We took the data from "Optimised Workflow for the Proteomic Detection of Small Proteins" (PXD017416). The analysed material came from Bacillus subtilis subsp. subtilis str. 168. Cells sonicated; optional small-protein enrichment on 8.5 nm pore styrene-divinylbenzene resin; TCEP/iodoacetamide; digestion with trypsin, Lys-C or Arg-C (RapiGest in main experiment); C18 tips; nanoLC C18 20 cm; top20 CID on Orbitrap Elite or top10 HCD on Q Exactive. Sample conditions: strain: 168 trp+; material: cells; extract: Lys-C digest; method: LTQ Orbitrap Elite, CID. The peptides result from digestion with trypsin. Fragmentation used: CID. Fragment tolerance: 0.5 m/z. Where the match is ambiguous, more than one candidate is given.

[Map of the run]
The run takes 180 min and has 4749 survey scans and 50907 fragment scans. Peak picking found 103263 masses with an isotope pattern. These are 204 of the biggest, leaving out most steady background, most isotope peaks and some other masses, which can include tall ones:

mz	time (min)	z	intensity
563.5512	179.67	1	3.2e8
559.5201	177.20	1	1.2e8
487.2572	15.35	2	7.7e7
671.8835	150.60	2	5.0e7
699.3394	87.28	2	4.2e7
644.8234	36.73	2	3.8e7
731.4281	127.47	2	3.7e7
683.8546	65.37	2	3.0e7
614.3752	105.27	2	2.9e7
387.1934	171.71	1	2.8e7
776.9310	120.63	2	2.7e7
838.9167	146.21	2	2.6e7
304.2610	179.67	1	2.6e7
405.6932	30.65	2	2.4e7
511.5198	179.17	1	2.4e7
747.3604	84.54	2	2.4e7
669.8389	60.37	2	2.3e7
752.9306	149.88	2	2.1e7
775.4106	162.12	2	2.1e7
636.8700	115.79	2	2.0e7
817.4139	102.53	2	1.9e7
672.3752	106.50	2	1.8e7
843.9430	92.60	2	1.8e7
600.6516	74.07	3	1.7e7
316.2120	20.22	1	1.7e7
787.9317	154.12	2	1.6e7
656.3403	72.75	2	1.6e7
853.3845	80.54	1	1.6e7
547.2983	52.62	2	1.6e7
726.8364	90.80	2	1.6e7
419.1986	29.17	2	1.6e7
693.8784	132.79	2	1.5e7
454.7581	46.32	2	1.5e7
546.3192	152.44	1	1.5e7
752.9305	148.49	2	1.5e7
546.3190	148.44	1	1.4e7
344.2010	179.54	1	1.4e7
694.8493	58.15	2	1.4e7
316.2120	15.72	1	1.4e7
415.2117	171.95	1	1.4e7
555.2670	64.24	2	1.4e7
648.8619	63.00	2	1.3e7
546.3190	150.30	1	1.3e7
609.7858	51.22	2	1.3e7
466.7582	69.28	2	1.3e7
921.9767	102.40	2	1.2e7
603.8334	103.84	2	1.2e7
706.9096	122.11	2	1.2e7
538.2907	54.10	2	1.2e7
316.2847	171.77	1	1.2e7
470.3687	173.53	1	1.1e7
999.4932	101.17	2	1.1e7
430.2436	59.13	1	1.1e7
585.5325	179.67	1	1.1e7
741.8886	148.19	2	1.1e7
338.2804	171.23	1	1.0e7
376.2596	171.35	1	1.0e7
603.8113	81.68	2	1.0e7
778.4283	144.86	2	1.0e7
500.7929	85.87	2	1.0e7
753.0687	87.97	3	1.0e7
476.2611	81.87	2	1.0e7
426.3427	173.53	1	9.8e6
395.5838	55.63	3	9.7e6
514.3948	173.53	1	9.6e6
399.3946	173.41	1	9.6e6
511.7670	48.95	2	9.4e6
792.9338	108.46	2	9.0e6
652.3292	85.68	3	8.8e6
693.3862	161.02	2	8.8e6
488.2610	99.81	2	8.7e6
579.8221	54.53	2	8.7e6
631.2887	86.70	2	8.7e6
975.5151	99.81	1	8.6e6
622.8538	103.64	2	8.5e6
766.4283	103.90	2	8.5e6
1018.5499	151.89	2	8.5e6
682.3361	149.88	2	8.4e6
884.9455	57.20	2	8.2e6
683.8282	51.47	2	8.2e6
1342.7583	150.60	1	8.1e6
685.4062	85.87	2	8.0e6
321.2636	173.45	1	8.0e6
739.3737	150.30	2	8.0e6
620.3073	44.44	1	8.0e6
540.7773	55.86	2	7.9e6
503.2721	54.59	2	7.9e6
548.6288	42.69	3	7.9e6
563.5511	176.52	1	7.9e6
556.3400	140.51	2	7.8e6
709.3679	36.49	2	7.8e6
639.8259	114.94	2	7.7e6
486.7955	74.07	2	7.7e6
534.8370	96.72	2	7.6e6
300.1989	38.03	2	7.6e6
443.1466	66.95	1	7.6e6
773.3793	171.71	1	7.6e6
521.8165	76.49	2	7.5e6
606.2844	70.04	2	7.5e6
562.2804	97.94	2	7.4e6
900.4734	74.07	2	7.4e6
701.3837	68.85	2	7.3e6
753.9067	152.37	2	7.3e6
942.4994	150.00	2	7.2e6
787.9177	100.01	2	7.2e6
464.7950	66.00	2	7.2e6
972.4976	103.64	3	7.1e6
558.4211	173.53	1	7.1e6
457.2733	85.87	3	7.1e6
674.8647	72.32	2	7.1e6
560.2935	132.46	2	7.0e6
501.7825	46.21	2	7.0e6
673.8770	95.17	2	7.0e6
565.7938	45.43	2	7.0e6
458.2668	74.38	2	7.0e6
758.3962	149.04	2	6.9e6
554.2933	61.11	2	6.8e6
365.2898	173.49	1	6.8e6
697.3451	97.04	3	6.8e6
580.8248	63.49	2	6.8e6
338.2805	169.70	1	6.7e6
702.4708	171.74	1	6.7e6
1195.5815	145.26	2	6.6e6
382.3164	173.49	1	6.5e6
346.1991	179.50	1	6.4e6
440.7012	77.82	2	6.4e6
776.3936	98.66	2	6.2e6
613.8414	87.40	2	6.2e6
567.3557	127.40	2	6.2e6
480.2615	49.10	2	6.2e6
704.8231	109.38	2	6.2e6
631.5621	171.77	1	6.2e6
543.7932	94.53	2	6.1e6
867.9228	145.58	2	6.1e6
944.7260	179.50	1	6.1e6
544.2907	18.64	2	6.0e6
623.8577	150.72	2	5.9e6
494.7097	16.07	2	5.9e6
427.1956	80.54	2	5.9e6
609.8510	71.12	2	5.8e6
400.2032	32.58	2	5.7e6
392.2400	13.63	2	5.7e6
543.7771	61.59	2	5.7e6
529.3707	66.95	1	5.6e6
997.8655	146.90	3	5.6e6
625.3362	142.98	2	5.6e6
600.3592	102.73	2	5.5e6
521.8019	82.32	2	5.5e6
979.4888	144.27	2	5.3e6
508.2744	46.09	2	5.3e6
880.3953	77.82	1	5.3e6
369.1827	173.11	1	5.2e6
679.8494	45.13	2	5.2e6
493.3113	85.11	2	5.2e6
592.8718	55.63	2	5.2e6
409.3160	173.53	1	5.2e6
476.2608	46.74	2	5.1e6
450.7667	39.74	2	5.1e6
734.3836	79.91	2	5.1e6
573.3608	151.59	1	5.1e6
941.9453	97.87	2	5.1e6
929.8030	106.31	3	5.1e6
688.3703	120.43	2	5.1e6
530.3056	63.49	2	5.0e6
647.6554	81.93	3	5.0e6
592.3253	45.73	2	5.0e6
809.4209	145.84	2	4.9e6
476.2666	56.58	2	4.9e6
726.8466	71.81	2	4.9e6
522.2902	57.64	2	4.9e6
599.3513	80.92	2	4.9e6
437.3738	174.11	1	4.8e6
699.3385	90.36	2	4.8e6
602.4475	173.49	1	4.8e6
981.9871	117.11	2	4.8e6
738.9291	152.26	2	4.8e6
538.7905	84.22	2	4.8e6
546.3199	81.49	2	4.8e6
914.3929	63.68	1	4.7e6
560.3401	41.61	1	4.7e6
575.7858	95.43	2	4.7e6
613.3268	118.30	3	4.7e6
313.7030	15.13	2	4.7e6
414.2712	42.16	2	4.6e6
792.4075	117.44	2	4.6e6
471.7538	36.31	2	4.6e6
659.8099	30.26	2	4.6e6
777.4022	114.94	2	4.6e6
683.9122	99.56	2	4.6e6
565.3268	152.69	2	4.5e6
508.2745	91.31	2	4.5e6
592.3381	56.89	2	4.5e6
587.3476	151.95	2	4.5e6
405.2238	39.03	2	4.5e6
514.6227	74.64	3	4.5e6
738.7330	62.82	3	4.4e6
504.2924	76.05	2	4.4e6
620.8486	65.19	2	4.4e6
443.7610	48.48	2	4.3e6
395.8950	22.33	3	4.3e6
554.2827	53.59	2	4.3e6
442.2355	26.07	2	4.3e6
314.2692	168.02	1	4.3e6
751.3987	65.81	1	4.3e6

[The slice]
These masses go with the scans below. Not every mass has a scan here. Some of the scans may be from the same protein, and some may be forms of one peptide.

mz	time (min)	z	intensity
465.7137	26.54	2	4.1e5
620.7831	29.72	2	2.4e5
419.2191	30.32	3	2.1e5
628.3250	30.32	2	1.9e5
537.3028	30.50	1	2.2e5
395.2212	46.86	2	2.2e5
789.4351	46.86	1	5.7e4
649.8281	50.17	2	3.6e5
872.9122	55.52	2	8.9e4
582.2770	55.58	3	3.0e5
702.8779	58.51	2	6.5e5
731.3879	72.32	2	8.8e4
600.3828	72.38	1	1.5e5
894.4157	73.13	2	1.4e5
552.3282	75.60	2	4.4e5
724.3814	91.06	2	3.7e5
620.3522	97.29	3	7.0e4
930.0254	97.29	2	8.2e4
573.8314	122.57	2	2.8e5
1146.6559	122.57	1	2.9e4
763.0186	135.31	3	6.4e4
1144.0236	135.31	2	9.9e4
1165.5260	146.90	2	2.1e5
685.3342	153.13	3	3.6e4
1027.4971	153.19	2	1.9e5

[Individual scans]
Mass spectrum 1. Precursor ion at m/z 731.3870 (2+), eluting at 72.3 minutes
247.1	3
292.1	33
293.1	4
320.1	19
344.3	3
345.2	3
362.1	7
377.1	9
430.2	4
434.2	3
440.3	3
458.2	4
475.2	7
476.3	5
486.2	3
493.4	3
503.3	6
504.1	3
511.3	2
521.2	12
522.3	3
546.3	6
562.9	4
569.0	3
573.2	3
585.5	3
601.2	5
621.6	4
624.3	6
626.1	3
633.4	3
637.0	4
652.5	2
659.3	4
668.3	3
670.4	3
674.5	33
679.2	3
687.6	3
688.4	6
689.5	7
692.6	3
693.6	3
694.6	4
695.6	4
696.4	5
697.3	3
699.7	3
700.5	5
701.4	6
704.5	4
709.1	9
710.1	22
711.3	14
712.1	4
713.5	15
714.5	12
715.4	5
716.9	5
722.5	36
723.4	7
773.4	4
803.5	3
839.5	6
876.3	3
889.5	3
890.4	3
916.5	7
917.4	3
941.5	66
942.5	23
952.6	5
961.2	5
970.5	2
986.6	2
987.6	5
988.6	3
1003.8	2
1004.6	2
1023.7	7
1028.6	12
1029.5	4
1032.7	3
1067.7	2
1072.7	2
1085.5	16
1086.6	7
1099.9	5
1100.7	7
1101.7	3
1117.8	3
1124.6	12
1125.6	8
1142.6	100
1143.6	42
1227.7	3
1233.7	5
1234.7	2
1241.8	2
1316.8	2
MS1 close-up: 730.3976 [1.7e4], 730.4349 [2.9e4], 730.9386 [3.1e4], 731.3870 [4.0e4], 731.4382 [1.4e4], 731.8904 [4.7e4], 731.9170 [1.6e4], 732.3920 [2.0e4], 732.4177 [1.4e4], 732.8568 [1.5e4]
Peak assignments: 362.1 is y4 | 475.2 is y5 | 546.3 is y6 | 659.3 is y7 | 773.4 is y8 | 941.5 is y10 | 1028.6 is y11 | 1085.5 is y12 | 1142.6 is y13 | 320.1 is b2 | 377.1 is b3 | 434.2 is b4 | 521.2 is b5 | 916.5 is b9 | 1100.7 is b11 | 345.2 is y4-NH3 | 458.2 is y5-NH3 | 1124.6 is y13-H2O | 292.1 is a2 | 722.5 is precursor-H2O++ | 522.3 is b5 13C | 917.4 is b9 13C | 942.5 is y10 13C | 1029.5 is y11 13C | 1086.6 is y12 13C | 1101.7 is b11 13C | 1125.6 is y13-H2O 13C | 1143.6 is y13 13C
Putative IDs:
1) [+57.0215]-YVGGSPANIAIGSAK, probability 0.85

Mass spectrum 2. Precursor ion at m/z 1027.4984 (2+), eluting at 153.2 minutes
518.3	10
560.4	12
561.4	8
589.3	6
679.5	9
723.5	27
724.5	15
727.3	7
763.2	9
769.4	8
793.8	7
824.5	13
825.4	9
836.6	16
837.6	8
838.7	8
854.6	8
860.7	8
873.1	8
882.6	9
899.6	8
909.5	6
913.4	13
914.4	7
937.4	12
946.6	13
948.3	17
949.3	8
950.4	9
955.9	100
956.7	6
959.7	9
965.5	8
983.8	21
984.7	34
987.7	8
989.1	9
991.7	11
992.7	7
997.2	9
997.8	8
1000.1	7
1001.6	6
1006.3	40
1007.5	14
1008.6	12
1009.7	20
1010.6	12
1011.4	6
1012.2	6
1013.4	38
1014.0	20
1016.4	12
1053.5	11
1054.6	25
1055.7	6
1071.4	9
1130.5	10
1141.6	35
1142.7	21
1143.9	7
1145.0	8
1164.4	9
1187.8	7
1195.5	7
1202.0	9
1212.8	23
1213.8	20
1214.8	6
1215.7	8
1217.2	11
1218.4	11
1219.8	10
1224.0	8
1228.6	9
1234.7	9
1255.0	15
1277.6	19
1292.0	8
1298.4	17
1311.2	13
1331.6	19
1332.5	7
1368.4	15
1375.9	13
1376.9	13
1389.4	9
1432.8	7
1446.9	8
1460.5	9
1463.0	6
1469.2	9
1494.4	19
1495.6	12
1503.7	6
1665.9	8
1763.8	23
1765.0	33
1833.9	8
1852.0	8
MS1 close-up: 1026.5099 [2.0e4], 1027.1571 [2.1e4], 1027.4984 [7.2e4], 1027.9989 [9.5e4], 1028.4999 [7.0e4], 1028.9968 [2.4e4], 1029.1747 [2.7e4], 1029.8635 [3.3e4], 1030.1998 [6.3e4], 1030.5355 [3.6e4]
Peak assignments: 560.4 is y6 | 723.5 is y7 | 836.6 is y8 | 983.8 is y9 | 1054.6 is y10 | 1141.6 is y11 | 1212.8 is y12 | 1375.9 is y13 | 955.9 is y19++ | 913.4 is b9 | 1071.4 is b11 | 1331.6 is b13 | 1763.8 is b17 | 965.5 is y9-H2O | 1053.5 is b11-H2O | 679.5 is b7 or y13-H2O++ | 724.5 is y7 13C | 837.6 is y8 13C | 914.4 is b9 13C | 1055.7 is y10 13C | 1142.7 is y11 13C | 1213.8 is y12 13C | 1332.5 is b13 13C | 1376.9 is y13 13C
Putative IDs:
1) [+43.0058]-TFGAGDSYASAFIYGLVSGK, probability 0.85

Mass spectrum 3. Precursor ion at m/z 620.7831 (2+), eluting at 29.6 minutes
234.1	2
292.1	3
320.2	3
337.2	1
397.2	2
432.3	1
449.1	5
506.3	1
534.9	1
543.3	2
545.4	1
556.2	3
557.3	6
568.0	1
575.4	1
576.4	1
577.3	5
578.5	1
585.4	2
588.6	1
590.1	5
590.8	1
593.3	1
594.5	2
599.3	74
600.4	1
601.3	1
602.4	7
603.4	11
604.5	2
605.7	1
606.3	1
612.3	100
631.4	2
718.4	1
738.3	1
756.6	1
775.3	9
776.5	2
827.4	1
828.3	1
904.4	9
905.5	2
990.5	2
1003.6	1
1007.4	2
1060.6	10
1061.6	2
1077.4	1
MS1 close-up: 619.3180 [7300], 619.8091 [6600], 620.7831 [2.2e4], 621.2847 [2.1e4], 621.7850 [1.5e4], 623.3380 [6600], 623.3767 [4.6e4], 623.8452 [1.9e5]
Peak assignments: 775.3 is y7 | 904.4 is y8 | 1060.6 is y10 | 320.2 is b3-NH3 | 449.1 is b4-NH3 | 612.3 is precursor-H2O++ | 776.5 is y7 13C | 905.5 is y8 13C | 1061.6 is y10 13C
Putative IDs:
1) [+43.0058]-HGVEGSYAYSK, probability 0.90

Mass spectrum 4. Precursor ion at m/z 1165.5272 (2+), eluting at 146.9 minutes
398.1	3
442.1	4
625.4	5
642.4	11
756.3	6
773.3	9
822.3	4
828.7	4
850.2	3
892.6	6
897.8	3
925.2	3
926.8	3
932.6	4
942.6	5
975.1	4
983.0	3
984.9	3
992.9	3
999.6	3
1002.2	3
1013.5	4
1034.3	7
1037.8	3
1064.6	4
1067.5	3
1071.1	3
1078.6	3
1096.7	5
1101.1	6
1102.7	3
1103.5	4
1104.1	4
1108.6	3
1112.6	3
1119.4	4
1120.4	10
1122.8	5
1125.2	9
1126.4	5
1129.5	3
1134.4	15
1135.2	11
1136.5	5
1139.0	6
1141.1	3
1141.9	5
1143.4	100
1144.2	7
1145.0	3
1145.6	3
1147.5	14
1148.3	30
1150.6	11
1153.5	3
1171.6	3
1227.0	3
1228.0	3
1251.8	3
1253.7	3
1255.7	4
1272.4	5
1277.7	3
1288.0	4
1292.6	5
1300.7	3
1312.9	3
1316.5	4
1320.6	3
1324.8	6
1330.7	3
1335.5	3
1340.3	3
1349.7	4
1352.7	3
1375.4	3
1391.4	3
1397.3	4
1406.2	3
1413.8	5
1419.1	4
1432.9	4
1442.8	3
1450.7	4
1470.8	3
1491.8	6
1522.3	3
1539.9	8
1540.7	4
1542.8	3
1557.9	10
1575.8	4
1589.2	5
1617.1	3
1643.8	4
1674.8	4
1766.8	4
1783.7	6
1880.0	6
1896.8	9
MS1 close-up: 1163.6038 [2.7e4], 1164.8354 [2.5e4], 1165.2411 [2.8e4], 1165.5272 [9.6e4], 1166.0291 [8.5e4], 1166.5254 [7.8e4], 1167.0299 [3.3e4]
Peak assignments: 1557.9 is y14 | 442.1 is b4 | 642.4 is b6 | 773.3 is b7 | 1171.6 is b11 | 1300.7 is b12 | 1413.8 is b13 | 1542.8 is b14 | 1783.7 is b16 | 1896.8 is b17 | 1442.8 is y13-H2O | 1539.9 is y14-H2O | 1153.5 is b11-H2O | 1766.8 is b16-NH3 | 1880.0 is b17-NH3 | 1143.4 is a11
Putative IDs:
1) [+43.0058]-HSSSEAMPTAEEIEQLIEAQS, probability 0.35

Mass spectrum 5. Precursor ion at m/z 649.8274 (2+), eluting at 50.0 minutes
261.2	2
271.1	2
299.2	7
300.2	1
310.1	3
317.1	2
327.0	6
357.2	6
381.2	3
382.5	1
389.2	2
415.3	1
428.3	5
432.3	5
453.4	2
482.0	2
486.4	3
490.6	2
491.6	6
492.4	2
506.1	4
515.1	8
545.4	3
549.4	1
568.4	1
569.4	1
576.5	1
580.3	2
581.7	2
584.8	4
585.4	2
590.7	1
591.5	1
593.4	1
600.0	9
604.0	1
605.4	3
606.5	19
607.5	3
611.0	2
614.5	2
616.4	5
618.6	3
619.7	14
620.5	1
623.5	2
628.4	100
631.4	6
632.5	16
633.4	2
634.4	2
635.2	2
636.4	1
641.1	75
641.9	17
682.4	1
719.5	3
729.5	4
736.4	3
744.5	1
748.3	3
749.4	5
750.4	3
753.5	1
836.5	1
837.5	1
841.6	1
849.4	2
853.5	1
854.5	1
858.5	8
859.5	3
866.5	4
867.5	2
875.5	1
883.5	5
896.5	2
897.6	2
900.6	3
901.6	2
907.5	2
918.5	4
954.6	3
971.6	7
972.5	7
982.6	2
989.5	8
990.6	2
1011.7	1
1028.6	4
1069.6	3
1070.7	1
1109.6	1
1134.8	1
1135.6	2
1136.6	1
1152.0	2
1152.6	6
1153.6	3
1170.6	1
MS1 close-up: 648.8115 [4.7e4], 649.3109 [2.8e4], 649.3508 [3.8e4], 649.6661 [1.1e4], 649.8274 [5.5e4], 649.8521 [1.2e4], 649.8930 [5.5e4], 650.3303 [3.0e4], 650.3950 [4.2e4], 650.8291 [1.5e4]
Peak assignments: 310.1 is y2 | 381.2 is y3 | 580.3 is y5 | 736.4 is y6 | 883.5 is y7 | 982.6 is y8 | 918.5 is b8 | 989.5 is b9 | 1152.6 is b10 | 866.5 is y7-NH3 | 299.2 is b3-H2O | 545.4 is b5-H2O | 971.6 is b9-H2O | 972.5 is b9-NH3 | 1135.6 is b10-NH3 | 641.1 is precursor-H2O++ | 867.5 is y7-NH3 13C | 990.6 is b9 13C | 1136.6 is b10-NH3 13C | 1153.6 is b10 13C
Putative IDs:
1) [+43.0058]-SGEVFRAQAYK, probability 0.75

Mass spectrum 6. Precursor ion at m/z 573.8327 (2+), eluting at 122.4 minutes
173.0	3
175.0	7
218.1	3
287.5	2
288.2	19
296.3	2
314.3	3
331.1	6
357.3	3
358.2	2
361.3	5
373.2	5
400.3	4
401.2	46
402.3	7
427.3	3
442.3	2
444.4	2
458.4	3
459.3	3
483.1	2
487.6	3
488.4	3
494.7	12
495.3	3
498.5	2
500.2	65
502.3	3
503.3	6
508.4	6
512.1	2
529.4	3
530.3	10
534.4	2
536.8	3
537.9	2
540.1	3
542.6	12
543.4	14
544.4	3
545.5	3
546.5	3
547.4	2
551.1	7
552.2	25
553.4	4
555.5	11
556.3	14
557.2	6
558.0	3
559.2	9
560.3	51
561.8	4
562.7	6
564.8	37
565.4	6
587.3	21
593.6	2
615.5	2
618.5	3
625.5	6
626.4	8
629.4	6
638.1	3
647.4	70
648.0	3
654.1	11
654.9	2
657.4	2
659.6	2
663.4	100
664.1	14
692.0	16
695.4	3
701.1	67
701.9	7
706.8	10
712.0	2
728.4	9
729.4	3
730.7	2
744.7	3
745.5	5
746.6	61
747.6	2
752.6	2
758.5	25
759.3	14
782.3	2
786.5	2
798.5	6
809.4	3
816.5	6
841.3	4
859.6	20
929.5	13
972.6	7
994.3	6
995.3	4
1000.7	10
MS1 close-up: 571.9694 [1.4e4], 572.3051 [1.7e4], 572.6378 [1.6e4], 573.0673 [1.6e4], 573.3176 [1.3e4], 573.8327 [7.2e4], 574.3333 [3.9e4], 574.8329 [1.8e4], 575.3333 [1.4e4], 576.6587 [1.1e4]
Peak assignments: 218.1 is y2 | 402.3 is y4 | 503.3 is y5 | 560.3 is y6 | 647.4 is y7 | 746.6 is y8 | 859.6 is y9 | 175.0 is b1 | 288.2 is b2 | 401.2 is b3 | 500.2 is b4 | 587.3 is b5 | 745.5 is b7 | 816.5 is b8 | 929.5 is b9 | 1000.7 is b10 | 543.4 is y6-NH3 | 629.4 is y7-H2O | 728.4 is y8-H2O | 626.4 is b6-H2O | 798.5 is b8-H2O | 373.2 is a3 | 564.8 is precursor-H2O++ | 544.4 is y6-NH3 13C | 747.6 is y8 13C
Putative IDs:
1) [+43.0058]-MLLVSGTALAK, probability 0.90

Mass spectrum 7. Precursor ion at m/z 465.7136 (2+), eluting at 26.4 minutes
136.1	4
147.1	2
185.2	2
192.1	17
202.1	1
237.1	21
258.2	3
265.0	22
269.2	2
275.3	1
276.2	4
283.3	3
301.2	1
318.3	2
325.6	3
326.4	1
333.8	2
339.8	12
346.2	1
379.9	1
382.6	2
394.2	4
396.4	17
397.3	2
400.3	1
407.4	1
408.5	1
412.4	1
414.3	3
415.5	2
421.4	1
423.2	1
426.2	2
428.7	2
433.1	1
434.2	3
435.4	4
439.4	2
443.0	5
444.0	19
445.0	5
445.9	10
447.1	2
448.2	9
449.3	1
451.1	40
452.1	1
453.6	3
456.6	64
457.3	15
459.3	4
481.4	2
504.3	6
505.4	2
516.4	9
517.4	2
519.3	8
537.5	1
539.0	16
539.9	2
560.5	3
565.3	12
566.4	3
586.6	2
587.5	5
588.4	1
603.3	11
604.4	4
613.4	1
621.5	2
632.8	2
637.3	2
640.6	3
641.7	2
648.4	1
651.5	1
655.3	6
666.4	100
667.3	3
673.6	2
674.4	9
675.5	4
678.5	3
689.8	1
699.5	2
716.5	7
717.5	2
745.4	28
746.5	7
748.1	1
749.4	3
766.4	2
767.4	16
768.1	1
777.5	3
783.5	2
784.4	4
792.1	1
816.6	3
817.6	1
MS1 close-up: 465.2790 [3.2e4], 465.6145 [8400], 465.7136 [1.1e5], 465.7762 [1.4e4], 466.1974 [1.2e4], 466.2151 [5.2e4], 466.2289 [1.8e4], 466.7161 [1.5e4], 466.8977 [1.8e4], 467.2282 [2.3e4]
Peak assignments: 276.2 is y2 | 519.3 is y4 | 666.4 is y5 | 767.4 is y6 | 265.0 is b2 | 655.3 is b5 | 784.4 is b6 | 258.2 is y2-H2O | 749.4 is y6-H2O | 394.2 is b3-H2O | 637.3 is b5-H2O | 237.1 is a2 | 456.6 is precursor-H2O++ | 667.3 is y5 13C
Putative IDs:
1) YTFNEEK, probability 0.90

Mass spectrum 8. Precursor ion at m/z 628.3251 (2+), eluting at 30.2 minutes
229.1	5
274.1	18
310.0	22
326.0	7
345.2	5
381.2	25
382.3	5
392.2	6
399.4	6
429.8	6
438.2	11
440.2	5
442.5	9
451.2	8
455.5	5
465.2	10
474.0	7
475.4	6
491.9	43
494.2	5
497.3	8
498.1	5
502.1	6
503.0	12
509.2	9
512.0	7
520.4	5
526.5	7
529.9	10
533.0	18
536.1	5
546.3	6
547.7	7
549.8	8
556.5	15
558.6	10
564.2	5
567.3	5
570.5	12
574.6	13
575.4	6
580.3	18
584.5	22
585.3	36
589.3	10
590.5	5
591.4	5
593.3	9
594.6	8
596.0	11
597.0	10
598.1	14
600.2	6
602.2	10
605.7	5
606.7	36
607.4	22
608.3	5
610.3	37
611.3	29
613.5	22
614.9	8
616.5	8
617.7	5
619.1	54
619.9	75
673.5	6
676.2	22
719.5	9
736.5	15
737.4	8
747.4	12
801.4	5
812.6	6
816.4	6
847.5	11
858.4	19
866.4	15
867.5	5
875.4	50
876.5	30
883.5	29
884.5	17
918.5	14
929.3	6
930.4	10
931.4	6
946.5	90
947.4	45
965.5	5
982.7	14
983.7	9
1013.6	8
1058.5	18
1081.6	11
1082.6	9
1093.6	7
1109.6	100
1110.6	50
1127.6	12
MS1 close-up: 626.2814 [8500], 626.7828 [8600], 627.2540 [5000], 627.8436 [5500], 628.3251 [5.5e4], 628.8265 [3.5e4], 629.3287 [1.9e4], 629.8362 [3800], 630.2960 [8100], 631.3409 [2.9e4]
Peak assignments: 310.0 is y2 | 381.2 is y3 | 509.2 is y4 | 580.3 is y5 | 736.5 is y6 | 883.5 is y7 | 442.5 is y7++ | 982.7 is y8 | 491.9 is y8++ | 556.5 is y9++ | 274.1 is b3 | 676.2 is b6 | 747.4 is b7 | 875.4 is b8 | 946.5 is b9 | 1109.6 is b10 | 866.4 is y7-NH3 | 965.5 is y8-NH3 | 1093.6 is y9-H2O | 858.4 is b8-NH3 | 929.3 is b9-NH3 | 345.2 is a4 | 619.1 is precursor-H2O++ | 382.3 is y3 13C | 737.4 is y6 13C | 867.5 is y7-NH3 13C | 876.5 is b8 13C | 884.5 is y7 13C | 947.4 is b9 13C | 983.7 is y8 13C | 1110.6 is b10 13C
Putative IDs:
1) SGEVFRAQAYK, probability 0.99

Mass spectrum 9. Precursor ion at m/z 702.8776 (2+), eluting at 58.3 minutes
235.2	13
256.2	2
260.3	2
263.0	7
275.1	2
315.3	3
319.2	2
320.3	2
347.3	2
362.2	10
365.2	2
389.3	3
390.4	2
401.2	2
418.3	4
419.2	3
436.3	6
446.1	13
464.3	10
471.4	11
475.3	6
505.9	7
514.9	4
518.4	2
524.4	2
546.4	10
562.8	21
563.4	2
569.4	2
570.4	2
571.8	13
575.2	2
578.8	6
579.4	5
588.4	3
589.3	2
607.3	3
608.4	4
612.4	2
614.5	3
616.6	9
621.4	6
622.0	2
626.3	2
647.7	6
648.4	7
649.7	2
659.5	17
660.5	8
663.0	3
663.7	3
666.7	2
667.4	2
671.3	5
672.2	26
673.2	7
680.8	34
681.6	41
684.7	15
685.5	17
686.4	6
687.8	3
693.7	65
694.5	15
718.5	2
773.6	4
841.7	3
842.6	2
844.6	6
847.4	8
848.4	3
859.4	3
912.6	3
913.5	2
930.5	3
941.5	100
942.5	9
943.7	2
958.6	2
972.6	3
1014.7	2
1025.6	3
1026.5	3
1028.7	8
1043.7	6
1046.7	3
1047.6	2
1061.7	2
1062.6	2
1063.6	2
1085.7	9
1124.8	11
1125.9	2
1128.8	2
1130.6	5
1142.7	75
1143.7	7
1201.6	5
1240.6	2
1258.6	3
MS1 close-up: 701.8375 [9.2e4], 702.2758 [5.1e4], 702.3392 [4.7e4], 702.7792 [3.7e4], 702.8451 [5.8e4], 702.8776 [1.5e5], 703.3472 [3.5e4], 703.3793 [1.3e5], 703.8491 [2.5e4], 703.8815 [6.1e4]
Relative to scan 1, this peptide measures about 57.02 Da lighter. The peaks in common include scan 1's y5, y6, y7, y8, y10, y11, y12 and y13. Shifted by that mass: scan 1's b5 to 464.3, b11 to 1043.7.
Peak assignments: 362.2 is y4 | 475.3 is y5 | 546.4 is y6 | 659.5 is y7 | 773.6 is y8 | 844.6 is y9 | 941.5 is y10 | 471.4 is y10++ | 1028.7 is y11 | 1085.7 is y12 | 1142.7 is y13 | 571.8 is y13++ | 464.3 is b5 | 930.5 is b10 | 1043.7 is b11 | 1258.6 is b14 | 562.8 is y13-H2O++ | 446.1 is b5-H2O | 1025.6 is b11-H2O | 1240.6 is b14-H2O | 235.2 is a2 | 436.3 is a5 | 693.7 is precursor-H2O++ | 660.5 is y7 13C | 942.5 is y10 13C | 1143.7 is y13 13C
Putative IDs:
1) YVGGSPANIAIGSAK, probability 0.99

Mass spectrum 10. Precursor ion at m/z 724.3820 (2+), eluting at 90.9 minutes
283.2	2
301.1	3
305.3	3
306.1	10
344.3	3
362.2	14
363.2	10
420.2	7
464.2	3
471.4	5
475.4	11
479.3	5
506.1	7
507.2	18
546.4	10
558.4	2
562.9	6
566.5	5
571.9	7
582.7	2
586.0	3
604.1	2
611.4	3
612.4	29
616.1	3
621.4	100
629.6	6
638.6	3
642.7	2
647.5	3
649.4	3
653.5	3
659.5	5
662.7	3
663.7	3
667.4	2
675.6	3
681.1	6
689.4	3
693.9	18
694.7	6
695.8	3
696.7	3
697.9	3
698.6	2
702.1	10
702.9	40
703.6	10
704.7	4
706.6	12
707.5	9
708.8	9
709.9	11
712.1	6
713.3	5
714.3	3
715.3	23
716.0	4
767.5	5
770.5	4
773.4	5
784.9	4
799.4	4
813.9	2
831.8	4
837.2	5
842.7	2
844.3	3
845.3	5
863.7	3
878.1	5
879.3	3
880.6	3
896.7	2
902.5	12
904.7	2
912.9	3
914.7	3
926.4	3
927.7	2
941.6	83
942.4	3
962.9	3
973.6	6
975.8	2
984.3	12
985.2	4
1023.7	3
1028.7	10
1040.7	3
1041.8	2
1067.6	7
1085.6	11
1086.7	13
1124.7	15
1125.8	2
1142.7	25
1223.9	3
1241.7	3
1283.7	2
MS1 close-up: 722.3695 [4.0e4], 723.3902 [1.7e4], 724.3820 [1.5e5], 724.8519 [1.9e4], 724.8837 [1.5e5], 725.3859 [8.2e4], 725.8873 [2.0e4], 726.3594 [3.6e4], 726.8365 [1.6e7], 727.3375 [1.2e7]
Against scan 1, the neutral mass is about 14.01 Da lighter. Recurring here: scan 1's y4, y5, y6, y7, y10, y11, y12 and y13. Moved by the same mass: that scan's b2 to 306.1, b3 to 363.2, b4 to 420.2, b5 to 507.2, b9 to 902.5.
Peak assignments: 305.3 is y3 | 362.2 is y4 | 475.4 is y5 | 546.4 is y6 | 659.5 is y7 | 941.6 is y10 | 1028.7 is y11 | 1085.6 is y12 | 1142.7 is y13 | 1241.7 is y14 | 621.4 is y14++ | 306.1 is b2 | 363.2 is b3 | 420.2 is b4 | 507.2 is b5 | 902.5 is b9 | 973.6 is b10 | 1086.7 is b11 | 344.3 is y4-H2O | 1124.7 is y13-H2O | 612.4 is y14-H2O++ | 1283.7 is b14-H2O | 479.3 is a5 | 715.3 is precursor-H2O++
Putative IDs:
1) [+43.0058]-YVGGSPANIAIGSAK, probability 0.90

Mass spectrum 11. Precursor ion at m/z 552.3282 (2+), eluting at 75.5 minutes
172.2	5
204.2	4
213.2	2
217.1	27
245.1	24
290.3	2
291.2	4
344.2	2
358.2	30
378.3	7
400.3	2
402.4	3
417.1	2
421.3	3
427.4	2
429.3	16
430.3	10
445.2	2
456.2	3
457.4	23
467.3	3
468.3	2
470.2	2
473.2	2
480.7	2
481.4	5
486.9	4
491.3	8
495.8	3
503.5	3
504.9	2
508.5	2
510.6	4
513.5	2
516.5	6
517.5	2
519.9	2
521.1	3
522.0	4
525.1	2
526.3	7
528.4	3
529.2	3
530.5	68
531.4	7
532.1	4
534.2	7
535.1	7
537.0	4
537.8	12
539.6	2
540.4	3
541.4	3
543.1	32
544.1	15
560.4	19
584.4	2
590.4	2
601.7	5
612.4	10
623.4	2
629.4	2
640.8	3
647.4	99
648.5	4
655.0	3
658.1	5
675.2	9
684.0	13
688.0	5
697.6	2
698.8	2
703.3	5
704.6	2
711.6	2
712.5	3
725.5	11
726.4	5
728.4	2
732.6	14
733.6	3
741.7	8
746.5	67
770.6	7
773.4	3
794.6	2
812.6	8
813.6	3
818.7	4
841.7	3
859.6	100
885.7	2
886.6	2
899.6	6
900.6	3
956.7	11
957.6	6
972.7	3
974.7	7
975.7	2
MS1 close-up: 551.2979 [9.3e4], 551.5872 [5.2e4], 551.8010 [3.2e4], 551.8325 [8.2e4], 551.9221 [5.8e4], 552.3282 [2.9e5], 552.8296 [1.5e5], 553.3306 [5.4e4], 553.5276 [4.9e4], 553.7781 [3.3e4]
Compared with scan 6, the neutral mass is about 43.01 Da lighter. Recurring here: that scan's y4, y6, y7, y8 and y9. Moved by the same mass: scan 6's b2 to 245.1, b3 to 358.2, b4 to 457.4, b8 to 773.4, b9 to 886.6.
Peak assignments: 402.4 is y4 | 560.4 is y6 | 647.4 is y7 | 746.5 is y8 | 859.6 is y9 | 972.7 is y10 | 245.1 is b2 | 358.2 is b3 | 457.4 is b4 | 773.4 is b8 | 886.6 is b9 | 957.6 is b10 | 629.4 is y7-H2O | 728.4 is y8-H2O | 526.3 is b5-H2O | 217.1 is a2 | 429.3 is a4 | 543.1 is precursor-H2O++ | 648.5 is y7 13C
Putative IDs:
1) MLLVSGTALAK, probability 0.99

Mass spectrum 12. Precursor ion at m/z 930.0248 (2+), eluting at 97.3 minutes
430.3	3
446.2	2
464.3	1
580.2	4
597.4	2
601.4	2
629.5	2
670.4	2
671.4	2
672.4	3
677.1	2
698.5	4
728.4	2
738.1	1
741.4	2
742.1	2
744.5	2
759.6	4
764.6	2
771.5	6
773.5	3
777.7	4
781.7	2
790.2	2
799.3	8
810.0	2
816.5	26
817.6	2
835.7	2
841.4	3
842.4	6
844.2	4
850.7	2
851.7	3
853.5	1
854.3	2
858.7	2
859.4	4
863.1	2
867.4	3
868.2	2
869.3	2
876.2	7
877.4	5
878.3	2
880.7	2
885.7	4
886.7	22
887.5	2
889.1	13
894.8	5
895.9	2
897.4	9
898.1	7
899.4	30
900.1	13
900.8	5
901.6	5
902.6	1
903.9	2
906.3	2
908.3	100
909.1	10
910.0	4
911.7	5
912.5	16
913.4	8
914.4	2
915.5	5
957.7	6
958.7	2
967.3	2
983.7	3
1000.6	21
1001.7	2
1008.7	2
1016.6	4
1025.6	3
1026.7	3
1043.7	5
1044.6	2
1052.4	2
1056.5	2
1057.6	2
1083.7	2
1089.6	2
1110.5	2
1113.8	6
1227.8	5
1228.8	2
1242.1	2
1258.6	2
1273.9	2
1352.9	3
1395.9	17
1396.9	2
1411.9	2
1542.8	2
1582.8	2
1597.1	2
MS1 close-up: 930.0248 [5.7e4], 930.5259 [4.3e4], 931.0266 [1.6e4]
Against scan 9, this peptide measures about 454.29 Da heavier. The peaks in common include that scan's b11. Shifted by that mass: scan 9's y4 to 816.5 (y8 here), y6 to 1000.6 (y10 here), y7 to 1113.8 (y11 here), y8 to 1227.8 (y12 here), y10 to 1395.9 (y14 here).
Peak assignments: 430.3 is y4 | 601.4 is y5 | 672.4 is y6 | 759.6 is y7 | 816.5 is y8 | 1000.6 is y10 | 1113.8 is y11 | 1227.8 is y12 | 1395.9 is y14 | 698.5 is y14++ | 742.1 is y15++ | 799.3 is y17++ | 859.4 is b9 | 1043.7 is b11 | 911.7 is y9-H2O | 983.7 is y10-NH3 | 446.2 is b5-H2O | 728.4 is b8-H2O | 841.4 is b9-H2O | 842.4 is b9-NH3 | 912.5 is b10-H2O | 1025.6 is b11-H2O | 817.6 is y8 13C | 913.4 is b10-H2O 13C | 1001.7 is y10 13C | 1044.6 is b11 13C | 1228.8 is y12 13C | 1396.9 is y14 13C
Putative IDs:
1) YVGGSPANIAIGSAK[+43.0058]LGLK, probability 0.90

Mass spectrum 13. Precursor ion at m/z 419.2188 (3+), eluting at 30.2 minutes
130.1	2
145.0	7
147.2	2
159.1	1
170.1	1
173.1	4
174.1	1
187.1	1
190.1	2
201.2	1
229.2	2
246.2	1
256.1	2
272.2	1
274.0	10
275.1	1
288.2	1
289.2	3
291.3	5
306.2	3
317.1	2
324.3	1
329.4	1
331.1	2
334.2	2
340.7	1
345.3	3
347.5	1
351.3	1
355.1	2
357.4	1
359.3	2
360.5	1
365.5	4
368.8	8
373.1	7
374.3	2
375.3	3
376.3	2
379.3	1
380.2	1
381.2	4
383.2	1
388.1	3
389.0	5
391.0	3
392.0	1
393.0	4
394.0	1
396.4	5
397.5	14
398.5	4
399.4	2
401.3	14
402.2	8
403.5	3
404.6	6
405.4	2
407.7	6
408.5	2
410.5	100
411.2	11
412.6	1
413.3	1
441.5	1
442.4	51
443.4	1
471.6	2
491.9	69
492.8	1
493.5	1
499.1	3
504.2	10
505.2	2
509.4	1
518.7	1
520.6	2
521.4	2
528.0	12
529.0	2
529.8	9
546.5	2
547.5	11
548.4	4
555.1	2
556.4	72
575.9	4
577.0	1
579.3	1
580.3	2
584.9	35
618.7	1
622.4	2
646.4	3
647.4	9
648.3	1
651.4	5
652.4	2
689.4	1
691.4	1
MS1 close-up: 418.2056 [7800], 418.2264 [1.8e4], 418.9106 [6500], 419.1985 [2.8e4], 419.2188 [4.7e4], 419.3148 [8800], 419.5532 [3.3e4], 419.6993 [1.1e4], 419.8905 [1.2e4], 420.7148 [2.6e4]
Same neutral mass as scan 8, at another charge and at about the same time. Shared peaks include that scan's b3, y3, y7++, y8++ and y9++.
Peak assignments: 381.2 is y3 | 368.8 is y6++ | 442.4 is y7++ | 491.9 is y8++ | 556.4 is y9++ | 584.9 is y10++ | 145.0 is b2 | 274.0 is b3 | 373.1 is b4 | 547.5 is y9-H2O++ | 256.1 is b3-H2O | 374.3 is b4 13C
Putative IDs:
1) SGEVFRAQAYK, probability 0.99

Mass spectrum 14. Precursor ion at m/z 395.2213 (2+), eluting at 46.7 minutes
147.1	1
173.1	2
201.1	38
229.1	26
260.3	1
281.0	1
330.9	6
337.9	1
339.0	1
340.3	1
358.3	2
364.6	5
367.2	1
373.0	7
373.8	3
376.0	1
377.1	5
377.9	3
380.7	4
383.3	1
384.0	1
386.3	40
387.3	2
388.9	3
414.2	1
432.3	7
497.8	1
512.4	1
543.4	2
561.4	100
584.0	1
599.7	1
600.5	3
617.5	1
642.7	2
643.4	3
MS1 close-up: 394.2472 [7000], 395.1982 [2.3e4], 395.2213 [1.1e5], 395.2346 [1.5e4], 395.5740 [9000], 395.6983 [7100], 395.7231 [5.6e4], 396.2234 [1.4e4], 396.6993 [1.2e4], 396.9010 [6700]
Peak assignments: 432.3 is y4 | 561.4 is y5 | 229.1 is b2 | 358.3 is b3 | 643.4 is b6 | 201.1 is a2 | 386.3 is precursor-H2O++
Putative IDs:
1) DIETALK, probability 0.98

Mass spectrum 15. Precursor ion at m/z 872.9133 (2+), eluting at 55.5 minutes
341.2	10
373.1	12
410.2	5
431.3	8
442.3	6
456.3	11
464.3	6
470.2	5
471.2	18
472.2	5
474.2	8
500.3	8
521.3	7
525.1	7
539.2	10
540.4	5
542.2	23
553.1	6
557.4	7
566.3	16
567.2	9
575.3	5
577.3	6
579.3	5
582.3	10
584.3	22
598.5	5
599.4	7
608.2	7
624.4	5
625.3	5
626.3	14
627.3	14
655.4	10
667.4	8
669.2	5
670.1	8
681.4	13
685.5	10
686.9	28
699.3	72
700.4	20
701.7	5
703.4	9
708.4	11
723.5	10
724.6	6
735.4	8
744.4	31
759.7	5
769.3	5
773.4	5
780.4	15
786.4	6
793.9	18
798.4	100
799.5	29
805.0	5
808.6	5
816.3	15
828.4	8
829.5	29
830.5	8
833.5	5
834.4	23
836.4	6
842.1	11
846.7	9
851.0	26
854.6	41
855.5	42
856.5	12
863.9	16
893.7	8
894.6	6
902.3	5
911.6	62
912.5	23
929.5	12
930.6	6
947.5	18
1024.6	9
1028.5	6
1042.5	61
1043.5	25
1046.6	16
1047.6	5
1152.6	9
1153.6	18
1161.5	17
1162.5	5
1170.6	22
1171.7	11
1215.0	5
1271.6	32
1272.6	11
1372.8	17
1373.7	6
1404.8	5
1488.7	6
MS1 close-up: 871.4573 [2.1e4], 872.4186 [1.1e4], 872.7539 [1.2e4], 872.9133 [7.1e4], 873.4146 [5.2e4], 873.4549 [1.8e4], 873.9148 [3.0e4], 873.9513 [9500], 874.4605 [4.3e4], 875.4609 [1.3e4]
Peak assignments: 341.2 is y3 | 584.3 is y5 | 699.3 is y6 | 798.4 is y7 | 911.6 is y8 | 1042.5 is y9 | 1170.6 is y10 | 1271.6 is y11 | 1372.8 is y12 | 686.9 is y12++ | 744.4 is y13++ | 793.9 is y14++ | 373.1 is b4 | 474.2 is b5 | 575.3 is b6 | 703.4 is b7 | 834.4 is b8 | 947.5 is b9 | 1046.6 is b10 | 1161.5 is b11 | 1404.8 is b13 | 566.3 is y5-H2O | 681.4 is y6-H2O | 780.4 is y7-H2O | 1024.6 is y9-H2O | 1152.6 is y10-H2O | 1153.6 is y10-NH3 | 557.4 is b6-H2O | 685.5 is b7-H2O | 816.3 is b8-H2O | 929.5 is b9-H2O | 1028.5 is b10-H2O | 456.3 is y4 or b5-H2O | 863.9 is precursor-H2O++ | 700.4 is y6 13C | 799.5 is y7 13C | 912.5 is y8 13C | 1043.5 is y9 13C | 1047.6 is b10 13C | 1162.5 is b11 13C | 1171.7 is y10 13C | 1373.7 is y12 13C
Putative IDs:
1) TGVDTTQMIVDQDGHK, probability 0.99

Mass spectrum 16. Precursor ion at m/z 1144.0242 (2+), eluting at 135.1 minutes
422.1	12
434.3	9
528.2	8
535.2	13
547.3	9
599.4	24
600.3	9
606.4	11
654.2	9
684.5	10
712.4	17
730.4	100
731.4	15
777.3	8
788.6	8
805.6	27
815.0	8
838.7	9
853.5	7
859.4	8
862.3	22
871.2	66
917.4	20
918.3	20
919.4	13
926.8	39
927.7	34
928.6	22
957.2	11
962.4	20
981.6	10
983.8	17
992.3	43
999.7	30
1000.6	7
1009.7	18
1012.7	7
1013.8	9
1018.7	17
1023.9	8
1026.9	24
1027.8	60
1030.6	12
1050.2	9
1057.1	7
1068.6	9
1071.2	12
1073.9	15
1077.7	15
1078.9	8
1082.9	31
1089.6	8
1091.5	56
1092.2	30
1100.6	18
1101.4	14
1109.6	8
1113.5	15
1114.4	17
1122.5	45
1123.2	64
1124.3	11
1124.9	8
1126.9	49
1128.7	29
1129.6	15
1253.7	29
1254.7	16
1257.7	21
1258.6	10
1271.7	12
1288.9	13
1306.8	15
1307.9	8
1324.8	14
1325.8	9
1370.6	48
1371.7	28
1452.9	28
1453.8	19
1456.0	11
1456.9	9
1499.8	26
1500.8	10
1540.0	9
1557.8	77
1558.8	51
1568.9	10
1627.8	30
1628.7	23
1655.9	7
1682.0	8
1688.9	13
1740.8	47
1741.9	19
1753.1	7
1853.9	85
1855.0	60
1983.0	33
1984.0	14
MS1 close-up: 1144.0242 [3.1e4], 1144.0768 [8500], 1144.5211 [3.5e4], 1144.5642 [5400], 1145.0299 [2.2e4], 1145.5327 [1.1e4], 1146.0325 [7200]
Peak assignments: 434.3 is y4 | 547.3 is y5 | 788.6 is y7 | 917.4 is y8 | 1030.6 is y9 | 1288.9 is y11 | 1557.8 is y14 | 1688.9 is y15 | 528.2 is b5 | 599.4 is b6 | 730.4 is b7 | 999.7 is b10 | 1128.7 is b11 | 1257.7 is b12 | 1370.6 is b13 | 1499.8 is b14 | 1627.8 is b15 | 1740.8 is b16 | 871.2 is b16++ | 1853.9 is b17 | 1983.0 is b18 | 992.3 is b18++ | 1027.8 is b19++ | 1091.5 is b20++ | 1012.7 is y9-H2O | 1271.7 is y11-NH3 | 712.4 is b7-H2O | 981.6 is b10-H2O | 600.3 is b6 13C | 731.4 is b7 13C | 1000.6 is b10 13C | 1129.6 is b11 13C | 1258.6 is b12 13C | 1371.7 is b13 13C | 1500.8 is b14 13C | 1558.8 is y14 13C | 1628.7 is b15 13C | 1741.9 is b16 13C | 1855.0 is b17 13C | 1984.0 is b18 13C
Putative IDs:
1) HSSSEAMPTAEEIEQLIEAQS, probability 0.99

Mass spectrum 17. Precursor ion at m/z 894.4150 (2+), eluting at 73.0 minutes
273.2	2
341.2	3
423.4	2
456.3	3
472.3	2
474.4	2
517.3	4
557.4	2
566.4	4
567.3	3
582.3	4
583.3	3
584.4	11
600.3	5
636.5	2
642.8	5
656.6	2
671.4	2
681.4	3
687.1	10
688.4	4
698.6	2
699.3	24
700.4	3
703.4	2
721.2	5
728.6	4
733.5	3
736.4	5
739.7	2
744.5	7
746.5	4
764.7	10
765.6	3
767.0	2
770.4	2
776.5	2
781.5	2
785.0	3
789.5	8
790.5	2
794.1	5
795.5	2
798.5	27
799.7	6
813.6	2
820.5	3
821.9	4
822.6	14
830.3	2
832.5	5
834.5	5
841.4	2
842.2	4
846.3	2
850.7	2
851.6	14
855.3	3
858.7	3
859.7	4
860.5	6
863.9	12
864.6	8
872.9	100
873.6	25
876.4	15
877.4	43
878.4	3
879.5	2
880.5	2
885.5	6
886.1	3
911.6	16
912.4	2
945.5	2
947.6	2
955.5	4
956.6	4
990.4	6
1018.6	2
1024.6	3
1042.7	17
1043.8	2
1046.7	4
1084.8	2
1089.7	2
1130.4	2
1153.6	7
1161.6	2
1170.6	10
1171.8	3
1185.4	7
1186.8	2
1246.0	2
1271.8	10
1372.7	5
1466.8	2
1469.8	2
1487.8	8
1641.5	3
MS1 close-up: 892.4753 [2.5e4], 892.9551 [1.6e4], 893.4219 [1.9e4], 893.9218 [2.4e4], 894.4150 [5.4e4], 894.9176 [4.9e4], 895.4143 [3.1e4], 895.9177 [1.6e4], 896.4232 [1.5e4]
Compared with scan 15, the neutral mass is about 43.00 Da heavier. Shared peaks include that scan's y6, y7, y8, y9, y10, y11, y12 and y12++. Shifted by that mass: scan 15's b5 to 517.3, b7 to 746.5, b8 to 877.4, b9 to 990.4, b10 to 1089.7.
Peak assignments: 341.2 is y3 | 456.3 is y4 | 584.4 is y5 | 699.3 is y6 | 798.5 is y7 | 911.6 is y8 | 1042.7 is y9 | 1170.6 is y10 | 1271.8 is y11 | 1372.7 is y12 | 687.1 is y12++ | 822.6 is y15++ | 517.3 is b5 | 746.5 is b7 | 877.4 is b8 | 990.4 is b9 | 1089.7 is b10 | 566.4 is y5-H2O | 681.4 is y6-H2O | 781.5 is y7-NH3 | 1024.6 is y9-H2O | 1153.6 is y10-NH3 | 1469.8 is y13-H2O | 600.3 is b6-H2O | 860.5 is b8-NH3 | 273.2 is a3 | 700.4 is y6 13C | 799.7 is y7 13C | 878.4 is b8 13C | 912.4 is y8 13C | 1043.8 is y9 13C
Putative IDs:
1) [+43.0058]-TGVDTTQMIVDQDGHK, probability 0.90

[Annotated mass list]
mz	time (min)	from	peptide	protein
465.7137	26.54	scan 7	YTFNEEK	iolC
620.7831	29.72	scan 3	[+43.0058]-HGVEGSYAYSK	iolC
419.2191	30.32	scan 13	SGEVFRAQAYK	iolC
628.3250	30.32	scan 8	SGEVFRAQAYK	iolC
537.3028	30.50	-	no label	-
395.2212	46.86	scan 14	DIETALK	iolC
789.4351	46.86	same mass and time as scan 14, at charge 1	DIETALK	iolC
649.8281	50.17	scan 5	[+43.0058]-SGEVFRAQAYK (uncertain)	iolC, if the peptide is right
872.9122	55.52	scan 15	TGVDTTQMIVDQDGHK	iolC
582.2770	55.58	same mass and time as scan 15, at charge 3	TGVDTTQMIVDQDGHK	iolC
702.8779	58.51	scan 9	YVGGSPANIAIGSAK	iolC
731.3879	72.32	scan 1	[+57.0215]-YVGGSPANIAIGSAK	iolC
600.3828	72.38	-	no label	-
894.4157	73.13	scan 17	[+43.0058]-TGVDTTQMIVDQDGHK	iolC
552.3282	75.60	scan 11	MLLVSGTALAK	iolC
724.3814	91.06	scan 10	[+43.0058]-YVGGSPANIAIGSAK	iolC
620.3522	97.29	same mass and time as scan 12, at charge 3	YVGGSPANIAIGSAK[+43.0058]LGLK	iolC
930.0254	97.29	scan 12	YVGGSPANIAIGSAK[+43.0058]LGLK	iolC
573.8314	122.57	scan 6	[+43.0058]-MLLVSGTALAK	iolC
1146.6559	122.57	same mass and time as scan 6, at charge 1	[+43.0058]-MLLVSGTALAK	iolC
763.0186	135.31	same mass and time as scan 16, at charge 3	HSSSEAMPTAEEIEQLIEAQS	iolC
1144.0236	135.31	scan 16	HSSSEAMPTAEEIEQLIEAQS	iolC
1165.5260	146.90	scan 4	[+43.0058]-HSSSEAMPTAEEIEQLIEAQS (only a guess)	iolC, if the peptide is right
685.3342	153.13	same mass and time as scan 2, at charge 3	[+43.0058]-TFGAGDSYASAFIYGLVSGK	iolC
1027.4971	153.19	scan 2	[+43.0058]-TFGAGDSYASAFIYGLVSGK	iolC

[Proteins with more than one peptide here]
- Scans 1, 2, 3, 6, 7, 8, 9, 10, 11, 12, 13, 14, 15, 16 and 17: 10 peptides of 5-dehydro-2-deoxygluconokinase (iolC, P42414). These scans cover residues 3-9, 41-59, 82-97, 140-150, 239-260, 266-292 and 305-325 of its 325 residues. Scans 4 and 5 may belong here too.